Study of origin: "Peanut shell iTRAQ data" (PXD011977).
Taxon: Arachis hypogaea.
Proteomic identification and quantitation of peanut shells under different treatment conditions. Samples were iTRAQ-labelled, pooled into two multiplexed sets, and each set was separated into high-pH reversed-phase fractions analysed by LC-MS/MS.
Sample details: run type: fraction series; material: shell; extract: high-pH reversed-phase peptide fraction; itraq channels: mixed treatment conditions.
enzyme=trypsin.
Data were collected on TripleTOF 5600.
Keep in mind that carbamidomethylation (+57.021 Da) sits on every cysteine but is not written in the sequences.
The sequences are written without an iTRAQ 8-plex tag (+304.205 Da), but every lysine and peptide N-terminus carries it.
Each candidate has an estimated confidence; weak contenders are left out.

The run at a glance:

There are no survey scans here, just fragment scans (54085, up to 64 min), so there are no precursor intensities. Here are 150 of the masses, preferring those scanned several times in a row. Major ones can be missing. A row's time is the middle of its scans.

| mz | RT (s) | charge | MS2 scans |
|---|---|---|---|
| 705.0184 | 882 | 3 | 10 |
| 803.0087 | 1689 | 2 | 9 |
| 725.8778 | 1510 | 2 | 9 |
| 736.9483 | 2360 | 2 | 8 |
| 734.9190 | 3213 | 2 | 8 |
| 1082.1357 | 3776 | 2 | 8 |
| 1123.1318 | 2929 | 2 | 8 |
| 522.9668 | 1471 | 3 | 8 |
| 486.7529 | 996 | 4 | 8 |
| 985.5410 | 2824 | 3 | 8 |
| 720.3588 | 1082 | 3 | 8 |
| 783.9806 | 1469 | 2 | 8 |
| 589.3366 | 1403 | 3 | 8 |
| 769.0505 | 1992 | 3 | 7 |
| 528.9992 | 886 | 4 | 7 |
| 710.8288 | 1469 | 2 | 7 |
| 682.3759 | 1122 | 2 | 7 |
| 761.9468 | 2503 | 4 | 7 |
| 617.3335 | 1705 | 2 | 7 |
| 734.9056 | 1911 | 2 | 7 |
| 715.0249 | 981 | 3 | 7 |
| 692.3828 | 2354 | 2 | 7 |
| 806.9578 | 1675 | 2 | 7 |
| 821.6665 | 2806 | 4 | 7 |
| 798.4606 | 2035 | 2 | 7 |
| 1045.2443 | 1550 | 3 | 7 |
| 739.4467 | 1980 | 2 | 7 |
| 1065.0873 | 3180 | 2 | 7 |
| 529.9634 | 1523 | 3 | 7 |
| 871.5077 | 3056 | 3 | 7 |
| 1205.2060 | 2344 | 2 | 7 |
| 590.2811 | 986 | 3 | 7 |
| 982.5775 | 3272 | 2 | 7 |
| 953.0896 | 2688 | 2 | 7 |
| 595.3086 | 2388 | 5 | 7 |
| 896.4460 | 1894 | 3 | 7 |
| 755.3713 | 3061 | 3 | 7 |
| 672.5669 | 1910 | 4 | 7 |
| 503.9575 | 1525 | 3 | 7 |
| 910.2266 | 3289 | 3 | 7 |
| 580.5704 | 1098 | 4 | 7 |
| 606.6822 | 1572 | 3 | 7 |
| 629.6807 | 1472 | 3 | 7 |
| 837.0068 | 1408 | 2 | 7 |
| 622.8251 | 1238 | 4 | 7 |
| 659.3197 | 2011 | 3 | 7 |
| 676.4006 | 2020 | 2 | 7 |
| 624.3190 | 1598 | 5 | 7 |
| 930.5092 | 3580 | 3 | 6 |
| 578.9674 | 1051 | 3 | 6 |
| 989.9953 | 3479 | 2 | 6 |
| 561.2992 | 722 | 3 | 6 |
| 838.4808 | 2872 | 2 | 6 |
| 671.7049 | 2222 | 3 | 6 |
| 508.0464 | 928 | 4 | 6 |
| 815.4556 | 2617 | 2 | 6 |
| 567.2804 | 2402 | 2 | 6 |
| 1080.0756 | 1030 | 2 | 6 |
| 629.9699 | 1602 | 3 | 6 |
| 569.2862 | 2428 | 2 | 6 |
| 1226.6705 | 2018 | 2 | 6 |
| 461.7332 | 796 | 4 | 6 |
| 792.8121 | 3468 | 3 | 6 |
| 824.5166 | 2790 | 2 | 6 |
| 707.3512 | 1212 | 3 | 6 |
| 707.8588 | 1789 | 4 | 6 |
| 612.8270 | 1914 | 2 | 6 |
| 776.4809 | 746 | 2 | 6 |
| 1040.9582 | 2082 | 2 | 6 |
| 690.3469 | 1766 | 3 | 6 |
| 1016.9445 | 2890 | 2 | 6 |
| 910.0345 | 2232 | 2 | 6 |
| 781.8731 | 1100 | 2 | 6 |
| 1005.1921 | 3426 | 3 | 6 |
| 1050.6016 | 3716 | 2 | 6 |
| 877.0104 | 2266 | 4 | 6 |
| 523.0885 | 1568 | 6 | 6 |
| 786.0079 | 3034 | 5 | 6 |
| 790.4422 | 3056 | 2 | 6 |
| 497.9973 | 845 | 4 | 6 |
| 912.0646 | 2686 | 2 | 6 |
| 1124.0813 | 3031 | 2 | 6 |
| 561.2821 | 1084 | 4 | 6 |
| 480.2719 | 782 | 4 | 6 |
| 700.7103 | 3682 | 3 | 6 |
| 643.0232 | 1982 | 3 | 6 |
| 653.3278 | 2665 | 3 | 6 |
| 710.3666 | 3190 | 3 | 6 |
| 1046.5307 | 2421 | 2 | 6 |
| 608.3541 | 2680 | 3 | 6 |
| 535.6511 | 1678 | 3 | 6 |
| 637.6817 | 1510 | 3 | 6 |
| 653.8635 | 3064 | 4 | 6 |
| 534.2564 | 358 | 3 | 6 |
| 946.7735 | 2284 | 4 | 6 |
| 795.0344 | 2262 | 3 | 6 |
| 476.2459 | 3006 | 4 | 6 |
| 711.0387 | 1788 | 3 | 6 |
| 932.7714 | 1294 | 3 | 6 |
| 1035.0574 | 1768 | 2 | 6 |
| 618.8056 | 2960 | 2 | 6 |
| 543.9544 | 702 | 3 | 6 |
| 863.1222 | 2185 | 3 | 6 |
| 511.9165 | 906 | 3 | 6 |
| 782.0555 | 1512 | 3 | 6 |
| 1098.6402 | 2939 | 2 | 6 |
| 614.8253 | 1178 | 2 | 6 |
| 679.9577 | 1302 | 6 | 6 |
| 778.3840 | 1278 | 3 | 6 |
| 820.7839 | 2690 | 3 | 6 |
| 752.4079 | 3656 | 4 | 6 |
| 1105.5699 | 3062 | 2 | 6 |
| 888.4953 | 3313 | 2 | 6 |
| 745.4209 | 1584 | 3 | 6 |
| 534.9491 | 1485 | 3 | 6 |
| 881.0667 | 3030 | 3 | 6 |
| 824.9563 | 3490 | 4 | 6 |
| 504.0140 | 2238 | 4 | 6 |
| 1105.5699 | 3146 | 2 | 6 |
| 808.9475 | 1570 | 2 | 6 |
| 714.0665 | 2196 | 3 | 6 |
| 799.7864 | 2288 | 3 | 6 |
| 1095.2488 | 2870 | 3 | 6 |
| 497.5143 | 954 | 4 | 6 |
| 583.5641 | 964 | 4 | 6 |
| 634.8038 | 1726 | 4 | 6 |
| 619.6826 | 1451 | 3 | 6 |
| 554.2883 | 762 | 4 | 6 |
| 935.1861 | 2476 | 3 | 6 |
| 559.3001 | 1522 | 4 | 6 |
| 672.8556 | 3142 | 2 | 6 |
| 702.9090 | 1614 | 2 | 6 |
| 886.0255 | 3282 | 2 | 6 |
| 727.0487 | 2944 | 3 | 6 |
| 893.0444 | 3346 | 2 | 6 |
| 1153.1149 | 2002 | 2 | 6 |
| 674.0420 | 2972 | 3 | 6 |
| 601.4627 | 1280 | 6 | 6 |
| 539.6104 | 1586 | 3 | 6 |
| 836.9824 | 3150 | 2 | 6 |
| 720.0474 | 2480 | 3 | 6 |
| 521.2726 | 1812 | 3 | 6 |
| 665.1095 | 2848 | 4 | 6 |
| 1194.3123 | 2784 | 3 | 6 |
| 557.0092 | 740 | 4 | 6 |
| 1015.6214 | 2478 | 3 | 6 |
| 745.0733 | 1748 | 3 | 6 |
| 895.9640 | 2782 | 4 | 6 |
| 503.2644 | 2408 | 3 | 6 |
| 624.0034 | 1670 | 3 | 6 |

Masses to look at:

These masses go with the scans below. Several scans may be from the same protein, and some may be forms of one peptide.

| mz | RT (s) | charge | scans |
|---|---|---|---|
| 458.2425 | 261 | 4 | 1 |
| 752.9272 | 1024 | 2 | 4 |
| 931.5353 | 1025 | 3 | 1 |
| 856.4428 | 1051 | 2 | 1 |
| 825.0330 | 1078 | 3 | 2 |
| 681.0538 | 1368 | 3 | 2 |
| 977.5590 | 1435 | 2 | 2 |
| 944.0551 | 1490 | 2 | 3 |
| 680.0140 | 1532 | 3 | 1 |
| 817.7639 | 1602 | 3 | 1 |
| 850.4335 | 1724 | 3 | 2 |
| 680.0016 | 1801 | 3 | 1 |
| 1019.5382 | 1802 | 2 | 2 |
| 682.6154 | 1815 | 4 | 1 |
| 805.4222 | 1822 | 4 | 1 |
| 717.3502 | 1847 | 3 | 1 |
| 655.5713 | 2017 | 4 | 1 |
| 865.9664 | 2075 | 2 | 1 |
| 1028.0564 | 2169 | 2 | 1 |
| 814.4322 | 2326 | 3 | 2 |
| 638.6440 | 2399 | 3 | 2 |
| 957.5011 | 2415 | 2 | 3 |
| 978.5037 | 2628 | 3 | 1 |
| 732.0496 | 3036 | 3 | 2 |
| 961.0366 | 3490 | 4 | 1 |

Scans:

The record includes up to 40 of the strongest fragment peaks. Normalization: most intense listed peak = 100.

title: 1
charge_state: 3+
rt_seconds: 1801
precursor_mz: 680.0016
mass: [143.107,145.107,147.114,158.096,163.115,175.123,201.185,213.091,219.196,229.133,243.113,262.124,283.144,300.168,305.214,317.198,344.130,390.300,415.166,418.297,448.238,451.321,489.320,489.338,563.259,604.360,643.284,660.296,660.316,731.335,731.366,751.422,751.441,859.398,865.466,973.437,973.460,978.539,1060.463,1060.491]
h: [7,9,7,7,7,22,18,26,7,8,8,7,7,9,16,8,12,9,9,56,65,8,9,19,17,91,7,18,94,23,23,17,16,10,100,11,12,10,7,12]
Peaks accounted for:
- y3, 317.198
- y4, 448.238
- y5, 563.259
- y6, 660.316
- y8, 859.398
- y9, 973.460
- y10, 1060.491
- b1, 418.297
- b2, 489.338
- b3, 604.360
- b4, 751.422
- b5, 865.466
- b6, 978.539
- y2-NH3, 229.133
- y3-NH3, 300.168
- y6-NH3, 643.284
- a1, 390.300
- internal-PDM, 344.130
- internal-APDM, 415.166
- tag ion, 305.214
Possible sequences:
1) IADFNLSNQAPDMAAR	0.99

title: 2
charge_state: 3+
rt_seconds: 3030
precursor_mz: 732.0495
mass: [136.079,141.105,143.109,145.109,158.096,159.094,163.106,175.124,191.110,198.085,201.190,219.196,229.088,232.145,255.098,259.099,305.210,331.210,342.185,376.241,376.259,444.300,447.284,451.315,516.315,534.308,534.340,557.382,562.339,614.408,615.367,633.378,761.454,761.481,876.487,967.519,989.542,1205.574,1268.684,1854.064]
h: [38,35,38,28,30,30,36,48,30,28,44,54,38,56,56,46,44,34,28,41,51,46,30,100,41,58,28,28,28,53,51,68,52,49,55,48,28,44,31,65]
Peaks accounted for:
- y3, 331.210
- y4, 444.300
- y5, 557.382
- y6, 614.408
- y7, 761.454
- y8, 876.487
- b1, 376.241
- b2, 447.284
- b3, 534.308
- b4, 633.378
- b10, 1205.574
- b3-H2O, 516.315
- b4-H2O, 615.367
- tag ion, 305.210
Possible sequences:
1) AASVVDGADDLDFGLLVGR	0.99

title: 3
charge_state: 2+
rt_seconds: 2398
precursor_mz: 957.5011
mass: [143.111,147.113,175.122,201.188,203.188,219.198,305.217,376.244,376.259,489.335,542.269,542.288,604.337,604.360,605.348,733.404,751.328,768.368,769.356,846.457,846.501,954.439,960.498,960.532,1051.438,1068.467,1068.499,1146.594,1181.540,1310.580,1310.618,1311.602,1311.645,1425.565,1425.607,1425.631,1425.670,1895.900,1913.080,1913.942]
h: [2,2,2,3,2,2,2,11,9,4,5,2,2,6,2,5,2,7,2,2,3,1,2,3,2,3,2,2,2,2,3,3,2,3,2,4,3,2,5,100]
Peaks accounted for:
- y1, 175.122
- y4, 542.269
- y6, 768.368
- y7, 954.439
- y8, 1068.499
- y10, 1310.618
- y11, 1425.631
- b1, 376.244
- b2, 489.335
- b3, 604.360
- b4, 733.404
- b5, 846.501
- b6, 960.532
- b7, 1146.594
- y6-NH3, 751.328
Possible sequences:
1) AIDEINWPEGFYR	0.99

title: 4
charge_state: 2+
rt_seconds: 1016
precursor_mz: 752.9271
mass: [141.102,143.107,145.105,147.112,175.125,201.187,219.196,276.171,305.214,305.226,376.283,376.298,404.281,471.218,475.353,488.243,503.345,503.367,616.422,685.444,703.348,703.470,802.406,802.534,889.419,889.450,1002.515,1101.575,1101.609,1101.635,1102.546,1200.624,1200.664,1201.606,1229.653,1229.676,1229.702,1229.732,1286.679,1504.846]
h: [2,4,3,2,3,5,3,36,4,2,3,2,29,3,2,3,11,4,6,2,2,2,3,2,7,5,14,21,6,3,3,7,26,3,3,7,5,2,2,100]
Peaks accounted for:
- y2, 276.171
- y4, 488.243
- y6, 703.348
- y7, 802.406
- y8, 889.450
- y9, 1002.515
- y10, 1101.575
- b1, 404.281
- b2, 503.345
- b3, 616.422
- b4, 703.470
- b5, 802.534
- b9, 1229.702
- y4-NH3, 471.218
- b4-H2O, 685.444
- a1, 376.283
- a2, 475.353
- tag ion, 305.214
Possible sequences:
1) VVLSVTNPDTR	0.99

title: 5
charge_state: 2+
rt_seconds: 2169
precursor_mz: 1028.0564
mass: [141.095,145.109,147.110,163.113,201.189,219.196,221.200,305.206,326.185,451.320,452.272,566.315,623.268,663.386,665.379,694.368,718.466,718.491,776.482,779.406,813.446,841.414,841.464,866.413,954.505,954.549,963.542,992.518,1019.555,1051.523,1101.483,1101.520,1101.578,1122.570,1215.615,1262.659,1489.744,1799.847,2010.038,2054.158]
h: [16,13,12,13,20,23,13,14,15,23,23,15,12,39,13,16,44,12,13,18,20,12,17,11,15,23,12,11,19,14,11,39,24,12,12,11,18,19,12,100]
Peaks accounted for:
- y10, 1101.520
- y13, 1489.744
- b1, 452.272
- b2, 566.315
- b3, 694.368
- b4, 841.464
- b5, 954.549
- y3-NH3, 326.185
- a4, 813.446
Possible sequences:
1) FNQFLPQNFGNTPAR	0.65

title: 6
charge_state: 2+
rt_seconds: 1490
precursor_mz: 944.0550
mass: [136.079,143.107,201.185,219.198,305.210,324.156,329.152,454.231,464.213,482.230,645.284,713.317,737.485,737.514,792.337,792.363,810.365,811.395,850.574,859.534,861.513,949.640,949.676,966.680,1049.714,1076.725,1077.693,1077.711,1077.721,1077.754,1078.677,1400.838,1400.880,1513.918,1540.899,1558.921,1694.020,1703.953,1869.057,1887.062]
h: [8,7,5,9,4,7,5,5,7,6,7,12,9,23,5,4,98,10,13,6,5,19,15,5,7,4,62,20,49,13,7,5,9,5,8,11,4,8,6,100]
Peaks accounted for:
- y2, 329.152
- y6, 713.317
- y7, 810.365
- b1, 737.514
- b3, 949.676
- b4, 1077.721
- b7, 1400.880
- b9, 1558.921
- b10^2, 861.513
- y7-H2O, 792.363
- internal-PPE, 324.156
Possible sequences:
1) KLVQPPEGTYF	0.99

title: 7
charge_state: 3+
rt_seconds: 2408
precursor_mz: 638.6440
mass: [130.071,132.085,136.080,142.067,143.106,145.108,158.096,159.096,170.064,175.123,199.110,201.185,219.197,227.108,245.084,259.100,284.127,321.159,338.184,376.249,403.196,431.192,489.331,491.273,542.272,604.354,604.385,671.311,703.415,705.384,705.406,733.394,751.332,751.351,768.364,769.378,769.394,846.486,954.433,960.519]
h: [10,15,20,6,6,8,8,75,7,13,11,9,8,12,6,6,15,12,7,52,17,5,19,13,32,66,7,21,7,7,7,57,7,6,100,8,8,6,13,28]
The same neutral mass as scan 3, in a different charge state and at about the same time. Recurring here: that scan's b2, b3, b4, b5, b6, y4, y6 and y7.
Peaks accounted for:
- y2, 338.184
- y4, 542.272
- y5, 671.311
- y6, 768.364
- y7, 954.433
- b1, 376.249
- b2, 489.331
- b3, 604.354
- b4, 733.394
- b5, 846.486
- b6, 960.519
- y2-NH3, 321.159
- y6-NH3, 751.332
- a4, 705.406
- internal-PEGF, 431.192
Possible sequences:
1) AIDEINWPEGFYR	0.99

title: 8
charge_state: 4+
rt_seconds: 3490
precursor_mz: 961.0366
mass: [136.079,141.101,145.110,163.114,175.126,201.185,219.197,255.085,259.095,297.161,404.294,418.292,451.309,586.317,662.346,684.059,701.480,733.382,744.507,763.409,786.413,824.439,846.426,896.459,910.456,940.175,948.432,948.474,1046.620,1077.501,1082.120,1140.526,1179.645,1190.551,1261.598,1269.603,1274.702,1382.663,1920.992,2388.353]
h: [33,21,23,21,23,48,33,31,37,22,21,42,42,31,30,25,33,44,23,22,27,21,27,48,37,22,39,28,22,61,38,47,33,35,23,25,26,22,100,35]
Peaks accounted for:
- y8, 896.459
- y10, 1140.526
- y12, 1382.663
- b12^3, 684.059
- b13^2, 1082.120
- b15, 2388.353
Possible sequences:
1) GIKPFVTLFHWDLPQALEDEYGGFLSPR	0.60

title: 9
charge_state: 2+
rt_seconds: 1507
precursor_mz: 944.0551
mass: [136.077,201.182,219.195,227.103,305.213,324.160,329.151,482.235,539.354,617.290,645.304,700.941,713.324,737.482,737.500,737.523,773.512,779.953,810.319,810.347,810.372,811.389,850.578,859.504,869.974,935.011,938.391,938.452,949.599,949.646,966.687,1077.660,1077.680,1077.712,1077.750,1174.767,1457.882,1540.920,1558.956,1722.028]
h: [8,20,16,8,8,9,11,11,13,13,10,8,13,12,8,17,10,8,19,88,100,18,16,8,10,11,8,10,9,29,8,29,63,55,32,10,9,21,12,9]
The same precursor as scan 6 and at about the same time. Shared peaks include that scan's b1, b4, y2, y6 and y7.
Peaks accounted for:
- y2, 329.151
- y6, 713.324
- y7, 810.372
- b1, 737.523
- b4, 1077.712
- b5, 1174.767
- b7^2, 700.941
- b8, 1457.882
- b9, 1558.956
- b10, 1722.028
- b9-H2O, 1540.920
- Y immonium, 136.077
- tag ion, 305.213
Possible sequences:
1) KLVQPPEGTYF	0.99

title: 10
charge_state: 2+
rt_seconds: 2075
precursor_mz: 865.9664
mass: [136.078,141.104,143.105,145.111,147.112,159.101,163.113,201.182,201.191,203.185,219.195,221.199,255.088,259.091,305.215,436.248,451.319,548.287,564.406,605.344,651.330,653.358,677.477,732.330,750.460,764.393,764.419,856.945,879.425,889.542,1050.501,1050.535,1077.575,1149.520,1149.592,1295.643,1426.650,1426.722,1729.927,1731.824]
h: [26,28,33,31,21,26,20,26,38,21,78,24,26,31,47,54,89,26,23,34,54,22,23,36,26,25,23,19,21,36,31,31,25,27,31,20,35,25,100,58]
Peaks accounted for:
- y10, 1077.575
- b1, 436.248
- p-H2O^2, 856.945
- tag ion, 305.215
Possible sequences:
1) MAFSINTSPFVGR	0.60
2) NYANAAGFSTRVR	0.05

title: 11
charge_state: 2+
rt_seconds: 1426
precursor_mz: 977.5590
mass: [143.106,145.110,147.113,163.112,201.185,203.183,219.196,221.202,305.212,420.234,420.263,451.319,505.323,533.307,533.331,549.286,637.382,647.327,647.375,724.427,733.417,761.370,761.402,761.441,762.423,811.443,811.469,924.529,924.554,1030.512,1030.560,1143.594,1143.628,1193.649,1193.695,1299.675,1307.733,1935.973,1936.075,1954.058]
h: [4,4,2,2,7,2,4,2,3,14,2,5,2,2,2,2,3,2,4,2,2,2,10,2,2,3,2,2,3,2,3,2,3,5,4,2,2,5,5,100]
Peaks accounted for:
- y1, 451.319
- y3, 724.427
- y4, 811.469
- y5, 924.554
- y8, 1193.695
- y9, 1307.733
- b1, 420.234
- b2, 533.331
- b3, 647.375
- b4, 761.402
- b7, 1030.560
- b8, 1143.628
- b10-H2O, 1299.675
- a2, 505.323
- a4, 733.417
Possible sequences:
1) DLNNPTALSSWK	0.99

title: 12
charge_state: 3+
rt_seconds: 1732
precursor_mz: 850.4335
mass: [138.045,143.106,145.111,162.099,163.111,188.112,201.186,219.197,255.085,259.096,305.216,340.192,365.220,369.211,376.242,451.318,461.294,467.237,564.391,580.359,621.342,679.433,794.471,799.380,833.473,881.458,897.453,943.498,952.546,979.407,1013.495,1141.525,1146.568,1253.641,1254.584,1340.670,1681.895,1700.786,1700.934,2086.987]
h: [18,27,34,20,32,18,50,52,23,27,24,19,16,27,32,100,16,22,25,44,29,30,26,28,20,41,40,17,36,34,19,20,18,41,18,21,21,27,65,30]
Peaks accounted for:
- y1, 451.318
- y2, 580.359
- y3, 679.433
- y4, 794.471
- y16, 2086.987
- b4, 621.342
- b6, 897.453
- b9, 1253.641
- b10, 1340.670
Possible sequences:
1) ASASFEN(deam)QLSQEASDVEK	0.65
2) ASASFENQ(deam)LSQEASDVEK	0.30

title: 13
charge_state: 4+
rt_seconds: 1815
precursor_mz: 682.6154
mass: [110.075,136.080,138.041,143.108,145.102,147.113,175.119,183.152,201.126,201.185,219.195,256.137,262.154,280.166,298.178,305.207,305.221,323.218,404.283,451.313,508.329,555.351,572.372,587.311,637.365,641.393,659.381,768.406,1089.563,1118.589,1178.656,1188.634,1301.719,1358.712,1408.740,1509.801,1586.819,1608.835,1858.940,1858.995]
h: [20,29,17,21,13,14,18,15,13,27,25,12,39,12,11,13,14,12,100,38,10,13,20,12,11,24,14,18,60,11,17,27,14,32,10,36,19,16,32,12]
Peaks accounted for:
- y1, 175.119
- y5, 555.351
- y10, 1178.656
- y12, 1408.740
- y13, 1509.801
- y14, 1608.835
- y16, 1858.940
- b1, 404.283
- b3, 572.372
- b4-H2O, 641.393
- b10-H2O, 1301.719
- internal-SPL-H2O, 280.166
- internal-SPL, 298.178
Possible sequences:
1) VPASPLSYVTTEHICGRPLGLR	0.90

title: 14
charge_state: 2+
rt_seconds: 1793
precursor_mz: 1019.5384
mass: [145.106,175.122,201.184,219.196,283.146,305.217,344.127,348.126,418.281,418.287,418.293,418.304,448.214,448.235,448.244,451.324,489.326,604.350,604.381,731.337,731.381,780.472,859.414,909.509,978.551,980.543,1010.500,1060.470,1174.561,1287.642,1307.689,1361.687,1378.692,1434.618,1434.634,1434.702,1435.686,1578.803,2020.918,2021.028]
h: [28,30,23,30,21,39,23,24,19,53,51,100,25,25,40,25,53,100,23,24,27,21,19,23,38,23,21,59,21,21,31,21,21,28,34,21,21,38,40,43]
The same neutral mass as scan 1, in a different charge state and at about the same time. Shared peaks include scan 1's b1, b2, b3, b6, y4, y8 and y10.
Peaks accounted for:
- y1, 175.122
- y4, 448.235
- y7, 731.337
- y8, 859.414
- y10, 1060.470
- y13, 1434.702
- b1, 418.293
- b2, 489.326
- b3, 604.350
- b6, 978.551
- b9, 1307.689
- b10, 1378.692
- b10-NH3, 1361.687
- p-H2O^2, 1010.500
- internal-PDM, 344.127
Possible sequences:
1) IADFNLSNQAPDMAAR	0.99

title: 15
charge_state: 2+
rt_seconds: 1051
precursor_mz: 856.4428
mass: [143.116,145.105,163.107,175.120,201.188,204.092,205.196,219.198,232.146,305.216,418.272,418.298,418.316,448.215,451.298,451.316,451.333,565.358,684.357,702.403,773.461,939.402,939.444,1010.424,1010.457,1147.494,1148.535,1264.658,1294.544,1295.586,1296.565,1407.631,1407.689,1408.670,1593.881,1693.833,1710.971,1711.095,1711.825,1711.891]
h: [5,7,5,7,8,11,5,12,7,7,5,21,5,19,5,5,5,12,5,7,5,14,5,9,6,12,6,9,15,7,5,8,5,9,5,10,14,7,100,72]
Peaks accounted for:
- y1, 175.120
- y4, 448.215
- y9, 939.402
- y10, 1010.457
- y11, 1147.494
- b1, 418.298
- b2, 565.358
- b4, 773.461
- b9, 1264.658
Possible sequences:
1) IFHAGTAFDSEGR	0.99

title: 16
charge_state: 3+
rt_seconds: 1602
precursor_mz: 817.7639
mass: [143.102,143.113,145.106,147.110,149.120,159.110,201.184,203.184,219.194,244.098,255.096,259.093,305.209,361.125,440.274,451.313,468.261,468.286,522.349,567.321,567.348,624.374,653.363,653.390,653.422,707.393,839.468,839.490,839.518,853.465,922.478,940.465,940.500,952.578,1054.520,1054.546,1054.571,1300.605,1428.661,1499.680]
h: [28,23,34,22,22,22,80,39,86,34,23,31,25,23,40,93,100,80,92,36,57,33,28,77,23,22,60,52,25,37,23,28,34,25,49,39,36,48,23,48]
Peaks accounted for:
- y1, 451.313
- y2, 522.349
- y3, 653.390
- y5, 839.490
- y6, 952.578
- b2, 567.348
- b3, 624.374
- b5, 853.465
- b6, 940.500
- b8, 1054.546
- b10, 1300.605
- b11, 1428.661
- b12, 1499.680
- y6-NH3^2, 468.286
- y8-H2O^2, 567.321
- b4-H2O, 707.393
- b6-H2O, 922.478
- a1, 440.274
- tag ion, 305.209
Possible sequences:
1) YVGTQSGGMDQAISVMAK	0.99

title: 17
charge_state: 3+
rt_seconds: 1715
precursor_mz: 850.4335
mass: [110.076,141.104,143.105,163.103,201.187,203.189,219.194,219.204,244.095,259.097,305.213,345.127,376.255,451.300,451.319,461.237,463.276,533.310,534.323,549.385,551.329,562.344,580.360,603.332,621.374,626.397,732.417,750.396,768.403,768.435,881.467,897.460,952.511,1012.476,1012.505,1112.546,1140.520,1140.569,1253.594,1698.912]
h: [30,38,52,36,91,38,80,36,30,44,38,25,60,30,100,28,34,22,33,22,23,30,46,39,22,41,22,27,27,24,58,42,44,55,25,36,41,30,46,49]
Peaks accounted for:
- y1, 451.319
- y2, 580.360
- y6, 952.511
- b1, 376.255
- b2, 463.276
- b3, 534.323
- b6, 897.460
- b7, 1012.476
- b8, 1140.569
- y2-H2O, 562.344
- b4-H2O, 603.332
- b5-H2O, 750.396
- a8, 1112.546
- tag ion, 305.213
Possible sequences:
1) ASASFEN(deam)QLSQEASDVEK	0.85
2) ASASFENQLSQEASDVEK as its M+1 isotope	0.10

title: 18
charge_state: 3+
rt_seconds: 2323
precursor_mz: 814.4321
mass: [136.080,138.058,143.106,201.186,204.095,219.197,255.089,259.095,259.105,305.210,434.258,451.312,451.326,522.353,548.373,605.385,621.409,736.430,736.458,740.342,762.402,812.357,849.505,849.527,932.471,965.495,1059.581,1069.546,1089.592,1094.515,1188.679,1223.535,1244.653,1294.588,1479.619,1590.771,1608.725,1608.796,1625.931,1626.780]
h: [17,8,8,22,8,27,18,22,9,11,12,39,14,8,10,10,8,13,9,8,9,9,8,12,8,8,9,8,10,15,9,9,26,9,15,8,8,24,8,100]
Peaks accounted for:
- y1, 451.312
- y3, 621.409
- y4, 736.458
- y5, 849.527
- b1, 434.258
- b7, 1094.515
- b8, 1223.535
- b9, 1294.588
- tag ion, 305.210
Possible sequences:
1) EETATEEEAQGIIDGLK	0.90

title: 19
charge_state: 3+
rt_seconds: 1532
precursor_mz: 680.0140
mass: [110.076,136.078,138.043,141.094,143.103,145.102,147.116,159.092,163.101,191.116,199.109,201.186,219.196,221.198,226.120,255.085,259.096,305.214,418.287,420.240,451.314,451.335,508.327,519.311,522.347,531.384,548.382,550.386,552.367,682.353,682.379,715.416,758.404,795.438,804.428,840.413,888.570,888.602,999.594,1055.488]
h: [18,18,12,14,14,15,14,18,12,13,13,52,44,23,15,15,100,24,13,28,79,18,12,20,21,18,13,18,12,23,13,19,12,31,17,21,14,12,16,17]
Peaks accounted for: none
Possible sequences: unassigned

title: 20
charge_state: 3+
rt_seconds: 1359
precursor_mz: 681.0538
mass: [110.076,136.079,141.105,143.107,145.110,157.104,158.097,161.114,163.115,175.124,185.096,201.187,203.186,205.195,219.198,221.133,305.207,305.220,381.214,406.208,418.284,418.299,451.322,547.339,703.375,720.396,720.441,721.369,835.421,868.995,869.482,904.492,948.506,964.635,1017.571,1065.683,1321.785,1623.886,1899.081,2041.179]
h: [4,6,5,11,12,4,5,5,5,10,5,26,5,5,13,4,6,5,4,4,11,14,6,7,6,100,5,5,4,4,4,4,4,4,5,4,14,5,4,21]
Peaks accounted for:
- y6, 720.396
- y7, 835.421
- y8, 948.506
- y11, 1623.886
- b1, 418.299
- b3, 964.635
- b4^2, 547.339
- b6, 1321.785
- y3-NH3, 406.208
- y6-NH3, 703.375
- p, 2041.179
- tag ion, 305.207
Possible sequences:
1) IKNEIDPSLTFR	0.90

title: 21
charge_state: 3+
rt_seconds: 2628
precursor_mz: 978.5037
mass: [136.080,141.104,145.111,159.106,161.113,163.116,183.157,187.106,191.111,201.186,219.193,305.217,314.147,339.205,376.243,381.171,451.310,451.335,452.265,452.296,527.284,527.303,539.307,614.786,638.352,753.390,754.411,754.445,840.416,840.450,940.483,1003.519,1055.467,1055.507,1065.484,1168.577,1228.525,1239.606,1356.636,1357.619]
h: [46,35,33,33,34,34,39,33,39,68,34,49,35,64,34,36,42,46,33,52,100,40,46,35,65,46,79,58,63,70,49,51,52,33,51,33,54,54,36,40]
Peaks accounted for:
- y5, 527.284
- y8, 754.411
- y10, 940.483
- y11, 1055.507
- y12, 1168.577
- y13, 1239.606
- b2, 638.352
- b3, 753.390
- b8, 1356.636
- b6-CH4SO, 1065.484
Possible sequences:
1) FWDM(ox)DNVQPLQAIDADGGLPASPR	0.90

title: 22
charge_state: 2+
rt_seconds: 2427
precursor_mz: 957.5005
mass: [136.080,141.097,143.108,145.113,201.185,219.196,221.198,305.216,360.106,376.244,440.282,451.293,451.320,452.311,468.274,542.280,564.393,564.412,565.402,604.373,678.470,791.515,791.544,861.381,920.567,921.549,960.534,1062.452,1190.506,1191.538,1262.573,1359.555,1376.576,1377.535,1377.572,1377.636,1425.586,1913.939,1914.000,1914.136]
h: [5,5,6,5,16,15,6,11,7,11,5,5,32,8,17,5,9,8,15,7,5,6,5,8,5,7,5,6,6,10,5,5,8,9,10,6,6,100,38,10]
Same precursor as scan 3 and at about the same time. The peaks in common include that scan's b1, b6 and y4.
Peaks accounted for:
- y4, 542.280
- b1, 376.244
- b6, 960.534
Possible sequences:
1) AIDEINWPEGFYR	0.90

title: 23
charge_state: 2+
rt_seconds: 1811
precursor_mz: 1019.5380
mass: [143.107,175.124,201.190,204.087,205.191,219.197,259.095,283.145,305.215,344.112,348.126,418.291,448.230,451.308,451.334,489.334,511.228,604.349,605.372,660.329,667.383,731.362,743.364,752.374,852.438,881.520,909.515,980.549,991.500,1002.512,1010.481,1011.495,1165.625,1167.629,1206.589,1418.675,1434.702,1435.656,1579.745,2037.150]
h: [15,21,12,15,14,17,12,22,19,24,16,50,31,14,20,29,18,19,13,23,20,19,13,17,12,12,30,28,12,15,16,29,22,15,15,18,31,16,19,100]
Same precursor as scan 14 and at about the same time. Shared peaks include scan 14's b1, b2, y4 and y13.
Peaks accounted for:
- y4, 448.230
- y7, 731.362
- y13, 1434.702
- b1, 418.291
- b2, 489.334
- tag ion, 305.215
Possible sequences:
1) IADFNLSNQAPDMAAR	0.90

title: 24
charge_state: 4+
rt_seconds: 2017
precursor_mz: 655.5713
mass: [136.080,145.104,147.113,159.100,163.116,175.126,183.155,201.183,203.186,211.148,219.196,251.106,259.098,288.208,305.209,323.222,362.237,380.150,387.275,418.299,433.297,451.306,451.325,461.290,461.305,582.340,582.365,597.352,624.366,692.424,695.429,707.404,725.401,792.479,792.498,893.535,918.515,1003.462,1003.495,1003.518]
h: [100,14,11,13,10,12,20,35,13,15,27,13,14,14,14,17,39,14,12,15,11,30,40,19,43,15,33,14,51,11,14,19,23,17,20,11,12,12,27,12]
Peaks accounted for:
- y1, 451.325
- y2, 582.365
- y3, 695.429
- y4, 792.498
- y5, 893.535
- b1, 362.237
- b2, 461.305
- b3, 624.366
- b4, 725.401
- b6, 1003.495
- b4-H2O, 707.404
Possible sequences:
1) GVYTYDYGDTVGMTPLMK	0.99

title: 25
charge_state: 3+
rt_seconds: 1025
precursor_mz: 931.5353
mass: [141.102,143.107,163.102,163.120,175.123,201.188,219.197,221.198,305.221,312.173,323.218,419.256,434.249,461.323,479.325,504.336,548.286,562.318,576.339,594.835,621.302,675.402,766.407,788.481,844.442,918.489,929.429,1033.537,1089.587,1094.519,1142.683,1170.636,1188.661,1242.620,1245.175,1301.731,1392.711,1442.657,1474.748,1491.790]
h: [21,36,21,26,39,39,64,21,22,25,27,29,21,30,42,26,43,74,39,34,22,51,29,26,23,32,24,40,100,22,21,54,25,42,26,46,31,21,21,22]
Peaks accounted for:
- y10, 1392.711
- y11, 1491.790
- b1, 419.256
- b8, 1188.661
- b8^2, 594.835
- b9, 1301.731
- y11-NH3, 1474.748
- a2, 504.336
Possible sequences:
1) NIRMANLAIVCSHTVNGVSK	0.60
2) QEEKAINASLPM(ox)VVDRLVR	0.10

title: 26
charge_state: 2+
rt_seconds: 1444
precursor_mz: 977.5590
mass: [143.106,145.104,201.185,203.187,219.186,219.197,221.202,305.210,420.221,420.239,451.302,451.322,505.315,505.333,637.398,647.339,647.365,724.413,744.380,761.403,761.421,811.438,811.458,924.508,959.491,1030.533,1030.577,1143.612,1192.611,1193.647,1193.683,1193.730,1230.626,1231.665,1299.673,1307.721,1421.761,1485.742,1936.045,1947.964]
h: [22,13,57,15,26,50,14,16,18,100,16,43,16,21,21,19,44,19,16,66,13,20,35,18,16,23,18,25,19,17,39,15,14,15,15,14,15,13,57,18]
Same precursor as scan 11 and at about the same time. Recurring here: scan 11's b1, b3, b4, b8, y1, y4, y8 and y9.
Peaks accounted for:
- y1, 451.322
- y2, 637.398
- y4, 811.458
- y8, 1193.683
- y9, 1307.721
- y10, 1421.761
- b1, 420.239
- b3, 647.365
- b4, 761.403
- b7, 1030.533
- b8, 1143.612
- b4-NH3, 744.380
- b10-H2O, 1299.673
- b11-H2O, 1485.742
- a2, 505.333
- tag ion, 305.210
Possible sequences:
1) DLNNPTALSSWK	0.99

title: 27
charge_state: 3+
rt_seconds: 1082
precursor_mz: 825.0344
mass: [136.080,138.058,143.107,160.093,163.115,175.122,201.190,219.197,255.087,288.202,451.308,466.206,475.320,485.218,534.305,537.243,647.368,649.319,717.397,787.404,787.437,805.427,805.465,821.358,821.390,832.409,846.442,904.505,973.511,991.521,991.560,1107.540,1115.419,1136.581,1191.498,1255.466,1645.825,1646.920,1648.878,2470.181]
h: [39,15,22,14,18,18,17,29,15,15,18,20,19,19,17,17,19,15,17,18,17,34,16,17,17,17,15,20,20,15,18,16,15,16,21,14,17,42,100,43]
Peaks accounted for:
- y1, 175.122
- y3, 485.218
- y9, 1115.419
- b2, 475.320
- b4, 647.368
- b6, 805.427
- b7, 904.505
- b8, 991.521
- y4-CH4SO, 534.305
- b6-H2O, 787.437
- b8-H2O, 973.511
- b9-H2O, 1136.581
Possible sequences:
1) GIGDGTVSYGM(ox)DDGDDIYM(ox)R	0.90

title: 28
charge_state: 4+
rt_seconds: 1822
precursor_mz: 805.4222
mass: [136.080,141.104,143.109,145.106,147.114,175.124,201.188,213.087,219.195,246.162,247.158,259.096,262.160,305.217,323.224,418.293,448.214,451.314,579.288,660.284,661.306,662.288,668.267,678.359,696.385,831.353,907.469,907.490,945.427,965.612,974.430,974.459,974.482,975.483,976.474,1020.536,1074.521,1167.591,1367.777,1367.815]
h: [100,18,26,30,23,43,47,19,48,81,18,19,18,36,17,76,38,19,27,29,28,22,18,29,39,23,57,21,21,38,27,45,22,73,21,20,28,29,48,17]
Peaks accounted for:
- y5, 579.288
- y6, 678.359
- y8, 907.469
- y9, 1020.536
- b3, 965.612
- b7, 1367.815
Possible sequences:
1) KLDVSSEPETNNEFLTQVSMVSR	0.90

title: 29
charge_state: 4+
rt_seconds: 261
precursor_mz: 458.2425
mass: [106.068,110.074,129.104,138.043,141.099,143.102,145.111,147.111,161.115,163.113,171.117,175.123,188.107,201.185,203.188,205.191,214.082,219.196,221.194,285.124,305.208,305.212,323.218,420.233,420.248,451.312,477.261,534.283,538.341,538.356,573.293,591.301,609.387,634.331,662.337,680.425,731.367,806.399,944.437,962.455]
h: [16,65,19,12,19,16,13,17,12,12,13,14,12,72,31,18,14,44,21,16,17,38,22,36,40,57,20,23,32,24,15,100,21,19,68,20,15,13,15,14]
Peaks accounted for:
- y1, 451.312
- y2, 538.356
- y3, 609.387
- y4, 680.425
- b1, 420.233
- b2, 477.261
- b3, 534.283
- b4, 591.301
- b5, 662.337
- b7, 806.399
- b4-H2O, 573.293
- b6-H2O, 731.367
- b9-H2O, 962.455
- tag ion, 305.212
Possible sequences:
1) DGGGASGSSAVAASK	0.99

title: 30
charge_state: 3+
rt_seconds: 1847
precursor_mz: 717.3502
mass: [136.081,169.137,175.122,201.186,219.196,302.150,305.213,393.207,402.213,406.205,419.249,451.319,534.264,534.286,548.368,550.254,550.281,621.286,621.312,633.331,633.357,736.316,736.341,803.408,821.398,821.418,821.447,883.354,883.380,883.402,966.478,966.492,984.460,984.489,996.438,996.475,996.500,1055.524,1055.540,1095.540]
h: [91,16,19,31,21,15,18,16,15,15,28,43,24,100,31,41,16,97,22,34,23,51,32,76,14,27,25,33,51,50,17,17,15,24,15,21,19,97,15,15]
Peaks accounted for:
- y1, 175.122
- y4, 406.205
- y6, 550.254
- y7, 621.286
- y8, 736.316
- y9, 883.380
- y10, 996.475
- y11, 1095.540
- b1, 419.249
- b2, 534.286
- b3, 633.357
- b5, 821.418
- b6, 984.489
- b7, 1055.524
- y3-NH3, 302.150
- b5-H2O, 803.408
- b6-H2O, 966.478
- tag ion, 305.213
Possible sequences:
1) NDVTSYAVIFDAGSSGSR	0.99

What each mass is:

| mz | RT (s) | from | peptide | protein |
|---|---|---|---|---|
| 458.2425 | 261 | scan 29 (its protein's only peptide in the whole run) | DGGGASGSSAVAASK | Protein kinase domain-containing protein (A0A444YCG7) (rests on one peptide) |
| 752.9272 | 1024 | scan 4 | VVLSVTNPDTR | ERBB-3 BINDING PROTEIN 1 (A0A444ZJQ9) |
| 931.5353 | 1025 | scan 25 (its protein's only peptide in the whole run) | NIRMANLAIVCSHTVNGVSK (uncertain) | Alpha-1,4 glucan phosphorylase (A0A445BBM4), if the peptide is right (rests on one peptide) |
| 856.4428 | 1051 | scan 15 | IFHAGTAFDSEGR | Phosphoribosylamine--glycine ligase (A0A445E7J0) |
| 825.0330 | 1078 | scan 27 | GIGDGTVSYGM(ox)DDGDDIYM(ox)R | UBC core domain-containing protein (A0A445E7J6) |
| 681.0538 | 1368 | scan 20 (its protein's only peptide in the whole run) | IKNEIDPSLTFR | Succinate dehydrogenase [ubiquinone] iron-sulfur subunit, mitochondrial (A0A444YT04) (rests on one peptide) |
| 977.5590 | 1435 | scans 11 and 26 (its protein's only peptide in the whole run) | DLNNPTALSSWK | Leucine-rich repeat-containing N-terminal plant-type domain-containing protein (A0A444ZT34) (rests on one peptide) |
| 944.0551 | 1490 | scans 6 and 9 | KLVQPPEGTYF | UBC core domain-containing protein (A0A445E7J6) |
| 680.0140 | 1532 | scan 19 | unknown | - |
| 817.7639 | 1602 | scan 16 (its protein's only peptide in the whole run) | YVGTQSGGMDQAISVMAK | Galactokinase (A0A445EM30) (rests on one peptide) |
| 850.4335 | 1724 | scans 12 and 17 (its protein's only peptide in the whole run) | ASASFEN(deam)QLSQEASDVEK | NADPH-protochlorophyllide oxidoreductase (A0A445BZ81) (rests on one peptide) |
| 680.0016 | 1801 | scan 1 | IADFNLSNQAPDMAAR | non-specific protein-tyrosine kinase (A0A6B9VEA7) |
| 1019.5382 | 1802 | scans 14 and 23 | IADFNLSNQAPDMAAR | non-specific protein-tyrosine kinase (A0A6B9VEA7) |
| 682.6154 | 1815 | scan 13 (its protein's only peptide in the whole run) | VPASPLSYVTTEHICGRPLGLR | Strictosidine synthase conserved region domain-containing protein (A0A445A659) (rests on one peptide) |
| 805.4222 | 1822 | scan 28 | KLDVSSEPETNNEFLTQVSMVSR | non-specific protein-tyrosine kinase (A0A6B9VEA7) |
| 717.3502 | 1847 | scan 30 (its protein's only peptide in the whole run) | NDVTSYAVIFDAGSSGSR | Apyrase (A0A444YRM9) (rests on one peptide) |
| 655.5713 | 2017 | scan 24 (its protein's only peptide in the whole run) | GVYTYDYGDTVGMTPLMK | tryptophan synthase (A0A444X989) (rests on one peptide) |
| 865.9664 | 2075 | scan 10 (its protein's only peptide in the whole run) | MAFSINTSPFVGR (uncertain) | Tr-type G domain-containing protein (A0A445AIA8), if the peptide is right (rests on one peptide) |
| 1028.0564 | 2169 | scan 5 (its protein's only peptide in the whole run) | FNQFLPQNFGNTPAR (uncertain) | Cell wall hydroxyproline-rich glycoprotein (A0A444ZJG6), if the peptide is right (rests on one peptide) |
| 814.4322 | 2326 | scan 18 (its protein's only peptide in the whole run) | EETATEEEAQGIIDGLK | Phosphoinositide phospholipase C (A0A445B7X5) (rests on one peptide) |
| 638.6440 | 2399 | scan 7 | AIDEINWPEGFYR | Phosphoribosylamine--glycine ligase (A0A445E7J0) |
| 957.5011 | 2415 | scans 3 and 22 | AIDEINWPEGFYR | Phosphoribosylamine--glycine ligase (A0A445E7J0) |
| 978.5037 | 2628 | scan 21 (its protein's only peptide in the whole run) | FWDM(ox)DNVQPLQAIDADGGLPASPR | CTLH domain-containing protein (A0A445BQL9) (rests on one peptide) |
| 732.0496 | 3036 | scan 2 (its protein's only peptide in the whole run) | AASVVDGADDLDFGLLVGR | Fucosyltransferase (A0A445B6Y1) (rests on one peptide) |
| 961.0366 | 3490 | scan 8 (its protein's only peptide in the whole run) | GIKPFVTLFHWDLPQALEDEYGGFLSPR (uncertain) | Beta-glucosidase (A0A444X9J0), if the peptide is right (rests on one peptide) |

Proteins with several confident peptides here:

- Scans 1, 14, 23 and 28: 2 peptides of non-specific protein-tyrosine kinase (DS421_19g668730, A0A6B9VEA7). These scans cover residues 100-122 and 219-234 of its 363 residues.
- Scans 3, 7, 15 and 22: 2 peptides of Phosphoribosylamine--glycine ligase (Ahy_A02g005670, A0A445E7J0). These scans cover residues 459-471 and 499-511 of its 528 residues.
- Scans 6, 9 and 27: 2 peptides of UBC core domain-containing protein (Ahy_A02g005656, A0A445E7J6). These scans cover residues 28-47 and 136-146 of its 146 residues.